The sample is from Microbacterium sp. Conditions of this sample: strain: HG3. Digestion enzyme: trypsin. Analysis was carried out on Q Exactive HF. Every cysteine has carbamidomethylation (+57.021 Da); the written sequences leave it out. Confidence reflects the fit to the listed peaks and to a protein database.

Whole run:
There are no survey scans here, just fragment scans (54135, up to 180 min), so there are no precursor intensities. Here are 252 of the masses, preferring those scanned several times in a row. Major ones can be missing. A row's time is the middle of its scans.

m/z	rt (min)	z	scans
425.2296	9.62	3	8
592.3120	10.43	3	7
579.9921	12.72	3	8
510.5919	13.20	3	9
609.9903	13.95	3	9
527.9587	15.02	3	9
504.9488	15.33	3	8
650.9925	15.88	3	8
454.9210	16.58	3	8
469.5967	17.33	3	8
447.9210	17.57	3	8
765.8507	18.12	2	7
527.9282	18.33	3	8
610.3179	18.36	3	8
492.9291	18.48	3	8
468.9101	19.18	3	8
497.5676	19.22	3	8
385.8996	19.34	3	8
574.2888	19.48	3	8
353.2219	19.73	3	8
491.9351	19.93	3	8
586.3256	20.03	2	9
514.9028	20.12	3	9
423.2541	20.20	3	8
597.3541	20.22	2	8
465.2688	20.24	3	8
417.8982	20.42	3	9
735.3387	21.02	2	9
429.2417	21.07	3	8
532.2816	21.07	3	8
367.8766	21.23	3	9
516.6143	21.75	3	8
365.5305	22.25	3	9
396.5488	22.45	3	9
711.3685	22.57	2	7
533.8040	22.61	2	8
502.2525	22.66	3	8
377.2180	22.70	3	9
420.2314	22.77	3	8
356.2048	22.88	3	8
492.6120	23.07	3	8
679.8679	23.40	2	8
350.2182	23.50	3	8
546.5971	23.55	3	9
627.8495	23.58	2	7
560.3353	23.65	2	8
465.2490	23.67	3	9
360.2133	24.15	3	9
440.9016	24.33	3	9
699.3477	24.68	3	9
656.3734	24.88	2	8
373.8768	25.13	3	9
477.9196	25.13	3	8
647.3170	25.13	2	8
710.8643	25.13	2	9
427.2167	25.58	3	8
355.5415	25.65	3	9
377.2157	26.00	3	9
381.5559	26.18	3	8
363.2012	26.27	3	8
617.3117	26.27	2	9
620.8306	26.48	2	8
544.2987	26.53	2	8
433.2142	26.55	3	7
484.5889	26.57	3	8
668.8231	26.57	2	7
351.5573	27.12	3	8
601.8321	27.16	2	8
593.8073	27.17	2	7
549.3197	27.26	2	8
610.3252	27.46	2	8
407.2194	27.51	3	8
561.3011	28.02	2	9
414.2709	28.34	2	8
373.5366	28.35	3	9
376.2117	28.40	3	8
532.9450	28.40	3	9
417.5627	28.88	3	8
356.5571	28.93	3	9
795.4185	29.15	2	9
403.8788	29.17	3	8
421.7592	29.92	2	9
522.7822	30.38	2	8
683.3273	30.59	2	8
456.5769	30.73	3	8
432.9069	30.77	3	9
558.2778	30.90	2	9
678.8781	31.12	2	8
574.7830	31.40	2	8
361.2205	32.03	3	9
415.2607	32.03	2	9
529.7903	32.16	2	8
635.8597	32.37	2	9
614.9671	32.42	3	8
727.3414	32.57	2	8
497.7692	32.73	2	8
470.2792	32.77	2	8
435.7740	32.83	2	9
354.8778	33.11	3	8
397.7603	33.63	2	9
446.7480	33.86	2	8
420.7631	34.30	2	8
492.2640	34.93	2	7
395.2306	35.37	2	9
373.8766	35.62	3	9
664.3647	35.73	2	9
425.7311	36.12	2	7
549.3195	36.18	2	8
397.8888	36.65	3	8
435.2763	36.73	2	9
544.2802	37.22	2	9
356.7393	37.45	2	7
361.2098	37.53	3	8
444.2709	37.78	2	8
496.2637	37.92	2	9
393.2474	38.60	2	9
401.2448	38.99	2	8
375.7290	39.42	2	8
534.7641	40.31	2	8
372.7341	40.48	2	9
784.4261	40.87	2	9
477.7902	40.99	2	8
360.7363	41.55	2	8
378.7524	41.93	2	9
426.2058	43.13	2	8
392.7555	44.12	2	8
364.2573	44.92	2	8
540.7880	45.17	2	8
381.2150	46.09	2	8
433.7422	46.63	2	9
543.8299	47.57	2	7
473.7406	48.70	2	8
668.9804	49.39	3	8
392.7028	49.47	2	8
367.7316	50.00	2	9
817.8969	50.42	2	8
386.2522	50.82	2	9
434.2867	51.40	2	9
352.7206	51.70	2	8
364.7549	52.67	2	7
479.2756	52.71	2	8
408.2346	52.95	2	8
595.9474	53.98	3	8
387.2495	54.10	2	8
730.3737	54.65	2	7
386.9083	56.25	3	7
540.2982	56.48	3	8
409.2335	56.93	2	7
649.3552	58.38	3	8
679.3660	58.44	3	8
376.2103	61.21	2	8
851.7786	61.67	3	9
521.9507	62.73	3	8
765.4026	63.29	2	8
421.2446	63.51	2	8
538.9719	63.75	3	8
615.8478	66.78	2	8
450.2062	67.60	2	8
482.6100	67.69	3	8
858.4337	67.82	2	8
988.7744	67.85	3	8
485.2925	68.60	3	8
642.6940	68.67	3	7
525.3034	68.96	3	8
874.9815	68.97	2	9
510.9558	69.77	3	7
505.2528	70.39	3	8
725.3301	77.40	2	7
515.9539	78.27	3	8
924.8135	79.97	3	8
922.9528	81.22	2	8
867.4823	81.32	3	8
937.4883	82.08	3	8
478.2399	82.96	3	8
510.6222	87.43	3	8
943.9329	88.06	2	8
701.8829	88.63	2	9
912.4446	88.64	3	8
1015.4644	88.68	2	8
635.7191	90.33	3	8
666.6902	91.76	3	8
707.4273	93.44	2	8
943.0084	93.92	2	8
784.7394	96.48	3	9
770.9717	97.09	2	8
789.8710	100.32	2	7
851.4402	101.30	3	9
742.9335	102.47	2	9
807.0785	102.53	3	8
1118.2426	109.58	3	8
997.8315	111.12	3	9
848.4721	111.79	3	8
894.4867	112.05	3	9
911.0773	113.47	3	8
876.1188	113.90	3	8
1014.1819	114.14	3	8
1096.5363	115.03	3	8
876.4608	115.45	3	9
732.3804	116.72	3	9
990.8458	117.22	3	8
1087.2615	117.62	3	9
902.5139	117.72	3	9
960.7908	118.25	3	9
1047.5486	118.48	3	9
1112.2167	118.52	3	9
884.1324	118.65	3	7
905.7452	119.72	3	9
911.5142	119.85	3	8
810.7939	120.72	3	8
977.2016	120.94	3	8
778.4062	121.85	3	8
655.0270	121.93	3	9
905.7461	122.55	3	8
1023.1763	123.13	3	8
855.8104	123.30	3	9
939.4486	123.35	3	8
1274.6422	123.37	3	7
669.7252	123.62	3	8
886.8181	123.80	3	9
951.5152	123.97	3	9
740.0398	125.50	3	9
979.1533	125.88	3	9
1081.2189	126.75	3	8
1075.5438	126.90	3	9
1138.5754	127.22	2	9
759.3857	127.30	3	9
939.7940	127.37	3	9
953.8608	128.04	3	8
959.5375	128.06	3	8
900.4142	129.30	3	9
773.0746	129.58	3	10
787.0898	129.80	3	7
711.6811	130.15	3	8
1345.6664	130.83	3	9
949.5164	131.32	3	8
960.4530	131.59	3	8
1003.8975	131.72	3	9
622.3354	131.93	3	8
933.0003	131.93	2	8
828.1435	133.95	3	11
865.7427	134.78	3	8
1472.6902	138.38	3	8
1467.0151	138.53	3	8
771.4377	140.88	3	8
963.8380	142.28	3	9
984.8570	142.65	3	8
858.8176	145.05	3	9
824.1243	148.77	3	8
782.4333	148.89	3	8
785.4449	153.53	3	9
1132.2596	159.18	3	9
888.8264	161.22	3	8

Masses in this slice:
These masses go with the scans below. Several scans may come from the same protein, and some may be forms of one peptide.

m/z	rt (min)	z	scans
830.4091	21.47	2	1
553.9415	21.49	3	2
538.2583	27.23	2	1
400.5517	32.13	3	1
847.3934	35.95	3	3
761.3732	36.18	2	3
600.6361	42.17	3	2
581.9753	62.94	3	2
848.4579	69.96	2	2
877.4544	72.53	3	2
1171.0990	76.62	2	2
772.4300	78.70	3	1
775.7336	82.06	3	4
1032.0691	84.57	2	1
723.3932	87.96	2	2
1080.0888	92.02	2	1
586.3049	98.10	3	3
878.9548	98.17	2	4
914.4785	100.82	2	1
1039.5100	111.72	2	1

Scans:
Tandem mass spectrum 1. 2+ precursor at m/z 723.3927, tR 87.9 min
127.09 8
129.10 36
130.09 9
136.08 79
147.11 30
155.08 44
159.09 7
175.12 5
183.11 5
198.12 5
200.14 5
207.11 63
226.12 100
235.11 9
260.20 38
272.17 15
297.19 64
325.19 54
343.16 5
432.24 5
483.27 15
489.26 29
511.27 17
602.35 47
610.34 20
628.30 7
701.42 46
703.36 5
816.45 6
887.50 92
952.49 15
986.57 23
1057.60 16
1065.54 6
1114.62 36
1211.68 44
Putative peptide: AYPGAVWVLGGDLK
ID confidence: 99%
Next best: none in contention
Ion assignments: 127.09 int. PG-CO, 129.10 y1-H2O, 130.09 y1-NH3, 136.08 imm Y, 147.11 y1, 155.08 int. PG, 159.09 imm W, 207.11 a2, 226.12 int. PGA, 235.11 b2, 260.20 y2, 325.19 int. PGAV, 432.24 y4, 489.26 y5, 511.27 int. PGAVW, 602.35 y6, 610.34 int. PGAVWV, 701.42 y7, 887.50 y8, 986.57 y9, 1057.60 y10, 1114.62 y11, 1211.68 y12

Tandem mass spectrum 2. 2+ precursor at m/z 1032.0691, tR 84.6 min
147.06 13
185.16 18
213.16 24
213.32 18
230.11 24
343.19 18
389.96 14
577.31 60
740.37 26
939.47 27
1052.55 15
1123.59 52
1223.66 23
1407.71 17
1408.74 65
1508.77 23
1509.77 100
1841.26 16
Putative peptide: VLTQLTGQVALAQYPSFAR
ID confidence: 90%
Next best: none in contention
Ion assignments: 185.16 a2, 213.16 b2, 230.11 int. TQ, 577.31 y5, 740.37 y6, 939.47 y8, 1052.55 y9, 1123.59 y10, 1407.71 y13, 1508.77 y14

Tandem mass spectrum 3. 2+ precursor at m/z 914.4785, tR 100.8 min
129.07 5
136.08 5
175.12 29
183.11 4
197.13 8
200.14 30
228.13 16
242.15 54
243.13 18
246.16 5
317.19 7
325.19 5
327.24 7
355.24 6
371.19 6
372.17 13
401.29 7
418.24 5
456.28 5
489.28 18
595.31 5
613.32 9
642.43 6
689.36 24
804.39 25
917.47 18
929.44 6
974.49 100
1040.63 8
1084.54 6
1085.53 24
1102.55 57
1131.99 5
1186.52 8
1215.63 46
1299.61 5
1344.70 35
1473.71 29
Putative peptide: AGILEELQGLDAEATAAR
ID confidence: 99%
Next best: none in contention
Ion assignments: 129.07 b2, 175.12 y1, 242.15 b3, 243.13 int. LE, 246.16 y2, 317.19 y3, 327.24 a4, 355.24 b4, 371.19 int. ELQ, 418.24 y4, 489.28 y5, 595.31 b6-H2O, 613.32 b6, 689.36 y7, 804.39 y8, 917.47 y9, 974.49 y10, 1084.54 y11-H2O, 1085.53 y11-NH3, 1102.55 y11, 1215.63 y12, 1473.71 y14

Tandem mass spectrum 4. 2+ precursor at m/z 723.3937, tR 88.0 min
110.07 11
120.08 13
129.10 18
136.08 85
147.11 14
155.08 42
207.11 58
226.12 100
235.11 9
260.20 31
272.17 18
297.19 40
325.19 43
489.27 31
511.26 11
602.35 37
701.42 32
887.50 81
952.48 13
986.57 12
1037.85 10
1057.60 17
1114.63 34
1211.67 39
The same precursor as scan 1 and at about the same time. Shared peaks include that scan's y5, y6, y7, y8, y9, y10, y11 and y12.
Putative peptide: AYPGAVWVLGGDLK
ID confidence: 99%
Next best: none in contention
Ion assignments: 129.10 y1-H2O, 136.08 imm Y, 147.11 y1, 155.08 int. PG, 207.11 a2, 226.12 int. PGA, 235.11 b2, 260.20 y2, 325.19 int. PGAV, 489.27 y5, 602.35 y6, 701.42 y7, 887.50 y8, 986.57 y9, 1057.60 y10, 1114.63 y11, 1211.67 y12

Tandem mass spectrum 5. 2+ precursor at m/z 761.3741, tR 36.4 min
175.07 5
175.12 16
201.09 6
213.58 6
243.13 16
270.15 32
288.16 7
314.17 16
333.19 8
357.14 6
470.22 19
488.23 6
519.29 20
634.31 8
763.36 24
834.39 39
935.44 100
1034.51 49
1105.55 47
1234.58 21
Putative peptide: SSIEAVTAEDSVSAR
ID confidence: 99%
Next best: none in contention
Ion assignments: 175.07 b2, 175.12 y1, 201.09 int. EA, 243.13 int. IE, 270.15 b3-H2O, 288.16 b3, 314.17 int. IEA, 333.19 y3, 470.22 b5-H2O, 488.23 b5, 519.29 y5, 634.31 y6, 763.36 y7, 834.39 y8, 935.44 y9, 1034.51 y10, 1105.55 y11

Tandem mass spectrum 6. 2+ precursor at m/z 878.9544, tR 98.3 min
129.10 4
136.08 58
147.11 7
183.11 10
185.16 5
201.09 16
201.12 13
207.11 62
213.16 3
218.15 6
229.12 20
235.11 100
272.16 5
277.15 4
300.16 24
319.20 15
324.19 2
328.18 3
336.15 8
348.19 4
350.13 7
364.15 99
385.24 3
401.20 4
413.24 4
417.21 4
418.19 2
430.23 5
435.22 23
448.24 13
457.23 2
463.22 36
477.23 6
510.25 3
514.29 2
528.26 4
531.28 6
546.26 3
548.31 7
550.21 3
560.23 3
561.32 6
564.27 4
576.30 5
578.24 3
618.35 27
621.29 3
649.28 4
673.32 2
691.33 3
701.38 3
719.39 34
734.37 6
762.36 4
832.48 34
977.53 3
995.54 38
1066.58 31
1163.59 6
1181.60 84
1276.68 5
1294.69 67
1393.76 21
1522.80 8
Putative peptide: YAEVIDAYLTGLETAK
ID confidence: 99%
Next best: none in contention
Ion assignments: 129.10 y1-H2O, 136.08 imm Y, 147.11 y1, 185.16 int. VI-CO, 201.09 int. AE, 201.12 y2-NH3, 207.11 a2, 213.16 int. VI, 218.15 y2, 229.12 int. EV, 235.11 b2, 272.16 int. LTG, 277.15 int. YL, 300.16 int. AEV, 319.20 y3, 328.18 int. VID, 336.15 a3, 348.19 int. AYL, 350.13 int. DAY, 364.15 b3, 385.24 int. LTGL, 401.20 int. TGLE, 413.24 int. AEVI, 430.23 y4-H2O, 435.22 a4, 448.24 y4, 457.23 int. EVID, 463.22 b4, 548.31 a5, 561.32 y5, 576.30 b5, 618.35 y6, 673.32 b6-H2O, 691.33 b6, 701.38 y7-H2O, 719.39 y7, 734.37 a7, 762.36 b7, 832.48 y8, 977.53 y9-H2O, 995.54 y9, 1066.58 y10, 1163.59 y11-H2O, 1181.60 y11, 1276.68 y12-H2O, 1294.69 y12, 1393.76 y13, 1522.80 y14

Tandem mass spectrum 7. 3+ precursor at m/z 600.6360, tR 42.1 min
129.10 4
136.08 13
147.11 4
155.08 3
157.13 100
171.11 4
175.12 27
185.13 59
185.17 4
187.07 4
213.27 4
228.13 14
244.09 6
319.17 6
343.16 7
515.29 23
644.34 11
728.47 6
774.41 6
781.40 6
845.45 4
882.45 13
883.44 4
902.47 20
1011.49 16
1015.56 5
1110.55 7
Putative peptide: AIVQDYVETHEPVGSR
ID confidence: 99%
Next best: none in contention
Ion assignments: 136.08 imm Y, 157.13 a2, 175.12 y1, 185.13 b2, 228.13 int. VQ, 244.09 int. QD, 319.17 y3, 343.16 int. VQD, 515.29 y5, 644.34 y6, 781.40 y7, 882.45 y8, 1011.49 y9, 1110.55 y10

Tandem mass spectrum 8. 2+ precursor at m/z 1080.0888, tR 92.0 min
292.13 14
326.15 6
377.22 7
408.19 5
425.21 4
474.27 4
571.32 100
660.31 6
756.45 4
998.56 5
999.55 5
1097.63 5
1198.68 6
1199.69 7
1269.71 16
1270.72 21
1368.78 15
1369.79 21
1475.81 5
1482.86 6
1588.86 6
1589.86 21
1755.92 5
Putative peptide: YAGLGDTIVATVKDAIPGGNVK
ID confidence: 90%
Next best: none in contention
Ion assignments: 292.13 b3, 326.15 int. PGGN, 425.21 int. PGGNV, 474.27 y5, 571.32 y6, 998.56 y10, 1097.63 y11, 1198.68 y12, 1199.69 y12 isotope, 1269.71 y13, 1270.72 y13 isotope, 1368.78 y14, 1369.79 y14 isotope, 1588.86 b16

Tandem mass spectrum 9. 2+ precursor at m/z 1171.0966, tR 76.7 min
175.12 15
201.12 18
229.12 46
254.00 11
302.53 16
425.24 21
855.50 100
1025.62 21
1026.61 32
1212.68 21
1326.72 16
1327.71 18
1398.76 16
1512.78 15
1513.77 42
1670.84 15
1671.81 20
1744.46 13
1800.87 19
Putative peptide: VEITVESADADADGLPVQSGIVR
ID confidence: 90%
Next best: none in contention
Ion assignments: 175.12 y1, 201.12 a2, 229.12 b2, 425.24 b4-H2O, 855.50 y8, 1025.62 y10, 1326.72 y13, 1327.71 y13 isotope, 1512.78 y15, 1670.84 y17

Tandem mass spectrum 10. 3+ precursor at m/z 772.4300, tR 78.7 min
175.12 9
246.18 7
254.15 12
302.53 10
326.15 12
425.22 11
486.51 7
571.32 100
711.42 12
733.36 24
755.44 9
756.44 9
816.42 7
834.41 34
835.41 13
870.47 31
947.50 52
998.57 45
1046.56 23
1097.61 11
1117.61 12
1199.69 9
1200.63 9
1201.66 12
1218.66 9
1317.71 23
Against scan 8, this peptide measures about 156.11 Da heavier. Shared peaks include that scan's y6, y10 and y11.
Putative peptide: RYAGLGDTIVATVKDAIPGGNVK
ID confidence: 99%
Next best: none in contention
Ion assignments: 246.18 y2, 326.15 int. PGGN, 425.22 int. PGGNV, 571.32 y6, 733.36 b7, 755.44 y8, 834.41 b8, 870.47 y9, 947.50 b9, 998.57 y10, 1046.56 b10, 1097.61 y11, 1117.61 b11, 1200.63 b12-H2O, 1218.66 b12, 1317.71 b13

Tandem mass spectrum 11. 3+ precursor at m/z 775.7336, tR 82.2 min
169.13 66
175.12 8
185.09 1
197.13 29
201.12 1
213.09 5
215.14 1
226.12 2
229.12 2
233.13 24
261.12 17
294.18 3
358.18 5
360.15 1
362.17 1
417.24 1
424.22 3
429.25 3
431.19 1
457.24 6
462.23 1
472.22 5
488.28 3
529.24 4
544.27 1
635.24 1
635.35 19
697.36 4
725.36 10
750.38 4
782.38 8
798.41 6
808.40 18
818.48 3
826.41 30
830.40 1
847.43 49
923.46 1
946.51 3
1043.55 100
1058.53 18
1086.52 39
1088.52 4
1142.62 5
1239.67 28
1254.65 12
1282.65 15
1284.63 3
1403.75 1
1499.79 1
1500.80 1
Putative peptide: ARDEGPVTPYPVPVPDFALER
ID confidence: 99%
Next best: none in contention
Ion assignments: 169.13 int. PV-CO, 175.12 y1, 185.09 int. PD-CO, 197.13 int. PV, 201.12 int. VT, 213.09 int. PD, 233.13 int. PY-CO, 261.12 int. PY, 294.18 int. PVP, 358.18 int. PYP, 362.17 int. TPY, 417.24 y3, 424.22 y7++, 431.19 int. PDFA, 457.24 int. PYPV, 462.23 b9++, 472.22 b4, 488.28 y4, 529.24 b5, 544.27 int. PDFAL, 635.35 y5, 697.36 a7, 725.36 b7, 750.38 y6, 798.41 a8, 808.40 b8-H2O, 826.41 b8, 830.40 y7-NH3, 847.43 y7, 923.46 b9, 946.51 y8, 1043.55 y9, 1058.53 a10, 1086.52 b10, 1142.62 y10, 1239.67 y11, 1254.65 a12, 1282.65 b12, 1499.79 y13, 1500.80 y13 isotope

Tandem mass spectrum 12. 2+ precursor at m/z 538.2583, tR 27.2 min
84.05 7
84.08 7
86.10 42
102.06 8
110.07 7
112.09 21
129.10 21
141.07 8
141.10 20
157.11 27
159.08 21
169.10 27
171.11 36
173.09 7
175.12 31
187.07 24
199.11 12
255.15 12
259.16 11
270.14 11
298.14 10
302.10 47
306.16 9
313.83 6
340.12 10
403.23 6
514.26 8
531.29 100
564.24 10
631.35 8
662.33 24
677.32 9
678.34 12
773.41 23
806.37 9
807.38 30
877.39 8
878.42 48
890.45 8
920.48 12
Putative peptide: TPAEIEEMR
ID confidence: 99%
Next best: none in contention
Ion assignments: 84.05 imm E-H2O, 86.10 imm L/I, 102.06 imm E, 112.09 imm R-NH3, 157.11 y1-H2O, 171.11 a2, 175.12 y1, 199.11 b2, 270.14 b3, 298.14 int. PAE, 306.16 y2, 564.24 y4, 677.32 y5, 806.37 y6

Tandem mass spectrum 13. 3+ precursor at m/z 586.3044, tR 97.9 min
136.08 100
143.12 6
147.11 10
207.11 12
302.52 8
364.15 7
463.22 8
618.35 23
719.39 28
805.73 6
The same neutral mass as scan 6, in a different charge state and at about the same time. Recurring here: scan 6's b3, b4, y1, y6 and y7.
Putative peptide: YAEVIDAYLTGLETAK
ID confidence: 90%
Next best: none in contention
Ion assignments: 136.08 imm Y, 147.11 y1, 207.11 a2, 364.15 b3, 463.22 b4, 618.35 y6, 719.39 y7

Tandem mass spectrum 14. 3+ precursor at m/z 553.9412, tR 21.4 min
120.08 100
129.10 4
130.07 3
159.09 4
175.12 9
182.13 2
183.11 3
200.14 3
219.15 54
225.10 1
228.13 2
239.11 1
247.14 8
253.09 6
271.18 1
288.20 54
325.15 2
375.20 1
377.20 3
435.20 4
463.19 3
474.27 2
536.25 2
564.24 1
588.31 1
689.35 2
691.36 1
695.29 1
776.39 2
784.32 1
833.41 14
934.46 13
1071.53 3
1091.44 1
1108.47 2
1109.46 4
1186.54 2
Putative peptide: FVQVDHTGSTNADLR
ID confidence: 99%
Next best: none in contention
Ion assignments: 120.08 imm F, 175.12 y1, 200.14 int. VQ-CO, 219.15 a2, 225.10 int. DH-CO, 228.13 int. VQ, 239.11 int. HT, 247.14 b2, 253.09 int. DH, 271.18 y2-NH3, 288.20 y2, 375.20 b3, 474.27 b4, 588.31 y5, 689.35 y6, 776.39 y7, 833.41 y8, 934.46 y9, 1071.53 y10, 1186.54 b11

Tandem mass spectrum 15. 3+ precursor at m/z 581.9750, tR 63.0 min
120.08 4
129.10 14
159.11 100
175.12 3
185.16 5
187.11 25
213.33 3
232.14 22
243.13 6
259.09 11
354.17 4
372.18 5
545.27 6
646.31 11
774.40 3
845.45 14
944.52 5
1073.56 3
Putative peptide: SVEELLEVAKTPTDGR
ID confidence: 99%
Next best: none in contention
Ion assignments: 159.11 a2, 175.12 y1, 187.11 b2, 232.14 y2, 243.13 int. EL, 259.09 int. EE, 354.17 int. EEL-H2O, 372.18 int. EEL, 545.27 y5, 646.31 y6, 774.40 y7, 845.45 y8, 944.52 y9, 1073.56 y10

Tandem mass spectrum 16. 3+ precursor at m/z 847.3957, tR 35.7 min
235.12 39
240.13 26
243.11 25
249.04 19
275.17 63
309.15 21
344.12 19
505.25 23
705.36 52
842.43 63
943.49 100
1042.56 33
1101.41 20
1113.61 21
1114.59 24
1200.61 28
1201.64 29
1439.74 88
Putative peptide: no peptide assigned

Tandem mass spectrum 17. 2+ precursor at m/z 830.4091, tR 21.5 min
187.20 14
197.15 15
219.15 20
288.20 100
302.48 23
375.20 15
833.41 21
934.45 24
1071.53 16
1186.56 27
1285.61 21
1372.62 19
The same neutral mass as scan 14, at another charge and at about the same time. Recurring here: that scan's b3, b11, y2, y8, y9 and y10.
Putative peptide: FVQVDHTGSTNADLR
ID confidence: 90%
Next best: none in contention
Ion assignments: 219.15 a2, 288.20 y2, 375.20 b3, 833.41 y8, 934.45 y9, 1071.53 y10, 1186.56 b11, 1285.61 y12, 1372.62 b13

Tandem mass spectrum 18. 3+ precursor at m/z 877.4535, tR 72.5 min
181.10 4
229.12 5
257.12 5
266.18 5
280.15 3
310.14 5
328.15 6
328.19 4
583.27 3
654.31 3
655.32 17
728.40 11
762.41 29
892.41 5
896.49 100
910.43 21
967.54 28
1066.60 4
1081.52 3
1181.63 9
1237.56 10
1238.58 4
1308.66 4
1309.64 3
Putative peptide: QQPPVSSDAPTEVLDVAPAPAAASVGR
ID confidence: 90%
Next best: none in contention
Ion assignments: 229.12 int. EV, 257.12 b2, 310.14 int. PTE-H2O, 328.15 int. PTE, 328.19 int. VLD, 583.27 int. PPVSSD, 728.40 y8, 892.41 b9-H2O, 896.49 y10, 910.43 b9, 967.54 y11, 1066.60 y12, 1181.63 y13, 1237.56 b12

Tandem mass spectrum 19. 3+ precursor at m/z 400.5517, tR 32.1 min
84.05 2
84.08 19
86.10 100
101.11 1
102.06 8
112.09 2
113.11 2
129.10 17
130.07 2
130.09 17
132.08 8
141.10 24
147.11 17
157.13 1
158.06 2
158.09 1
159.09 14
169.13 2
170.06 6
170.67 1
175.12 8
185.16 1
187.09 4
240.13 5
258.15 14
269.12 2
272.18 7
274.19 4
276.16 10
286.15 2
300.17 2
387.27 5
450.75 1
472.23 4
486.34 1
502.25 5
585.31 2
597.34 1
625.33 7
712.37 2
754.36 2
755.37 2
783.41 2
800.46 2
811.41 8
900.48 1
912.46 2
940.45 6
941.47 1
Putative peptide: LWERLPEEK
ID confidence: 98%
Next best: none in contention
Ion assignments: 84.05 imm E-H2O, 84.08 imm K-NH3, 86.10 imm L/I, 101.11 imm K, 102.06 imm E, 112.09 imm R-NH3, 129.10 y1-H2O, 130.09 y1-NH3, 147.11 y1, 159.09 imm W, 258.15 y2-H2O, 272.18 a2, 276.16 y2, 286.15 int. ER, 300.17 b2, 450.75 y7++, 472.23 int. WER, 502.25 y4, 585.31 b4, 900.48 y7
Probably co-isolated: IERPTDVLVR [z=3] - 175.12 y1, 274.19 y2, 387.27 y3, 486.34 y4, 597.34 b5, 712.37 b6

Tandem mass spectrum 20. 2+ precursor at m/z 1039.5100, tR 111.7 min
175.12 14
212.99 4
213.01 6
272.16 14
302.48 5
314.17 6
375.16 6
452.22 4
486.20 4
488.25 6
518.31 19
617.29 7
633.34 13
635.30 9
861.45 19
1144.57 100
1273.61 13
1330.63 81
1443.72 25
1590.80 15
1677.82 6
Putative peptide: SAIESFLGEPADLDDLMVR
ID confidence: 99%
Next best: none in contention
Ion assignments: 175.12 y1, 272.16 b3, 314.17 int. AIE, 518.31 y4, 617.29 b6-H2O, 633.34 y5, 635.30 b6, 861.45 y7, 1144.57 y10, 1273.61 y11, 1443.72 y13, 1590.80 y14, 1677.82 y15

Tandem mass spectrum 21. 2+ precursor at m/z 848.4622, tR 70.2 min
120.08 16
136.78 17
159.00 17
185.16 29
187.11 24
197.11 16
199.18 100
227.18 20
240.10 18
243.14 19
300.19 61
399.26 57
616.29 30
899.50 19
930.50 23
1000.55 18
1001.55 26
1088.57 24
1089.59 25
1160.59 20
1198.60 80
Putative peptide: SVLVVPLGESVPDEQK
ID confidence: 90%
Next best: none in contention
Ion assignments: 187.11 b2, 300.19 b3, 399.26 b4, 616.29 y5, 1198.60 y11

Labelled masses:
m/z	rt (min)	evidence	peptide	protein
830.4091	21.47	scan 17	FVQVDHTGSTNADLR	-
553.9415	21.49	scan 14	FVQVDHTGSTNADLR	-
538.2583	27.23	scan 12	TPAEIEEMR	-
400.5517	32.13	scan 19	LWERLPEEK	FHA domain-containing protein (A0A4Y4B4H0)
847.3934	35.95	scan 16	no label	-
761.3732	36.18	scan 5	SSIEAVTAEDSVSAR	-
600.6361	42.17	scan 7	AIVQDYVETHEPVGSR	hrcA
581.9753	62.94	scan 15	SVEELLEVAKTPTDGR	-
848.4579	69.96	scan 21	SVLVVPLGESVPDEQK	-
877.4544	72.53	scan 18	QQPPVSSDAPTEVLDVAPAPAAASVGR	FHA domain-containing protein (A0A4Y4B4H0)
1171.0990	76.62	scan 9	VEITVESADADADGLPVQSGIVR	FHA domain-containing protein (A0A4Y4B4H0)
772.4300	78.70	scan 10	RYAGLGDTIVATVKDAIPGGNVK	rplN
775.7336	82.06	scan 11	ARDEGPVTPYPVPVPDFALER	-
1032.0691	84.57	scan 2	VLTQLTGQVALAQYPSFAR	hrcA
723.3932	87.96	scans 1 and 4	AYPGAVWVLGGDLK	murD
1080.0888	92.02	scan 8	YAGLGDTIVATVKDAIPGGNVK	rplN
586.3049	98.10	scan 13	YAEVIDAYLTGLETAK	-
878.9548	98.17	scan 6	YAEVIDAYLTGLETAK	-
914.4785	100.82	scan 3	AGILEELQGLDAEATAAR	-
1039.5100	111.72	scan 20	SAIESFLGEPADLDDLMVR	hrcA

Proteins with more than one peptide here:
- Scans 2, 7 and 20: 3 peptides of Heat-inducible transcription repressor HrcA (hrcA, A0AAJ5VDX5, Microbacterium maritypicum). These scans cover residues 12-27, 90-108 and 112-130 of its 343 residues.
- Scans 8 and 10: 2 peptides of 50S ribosomal protein L14 (rplN, A0ACD4B3V3, Microbacterium maritypicum). These scans cover residues 31-53 of its 122 residues.
- Scans 9, 18 and 19: 3 peptides of FHA domain-containing protein (MLI01_16200, A0A4Y4B4H0, Microbacterium maritypicum). These scans cover residues 34-42, 115-137 and 274-300 of its 409 residues.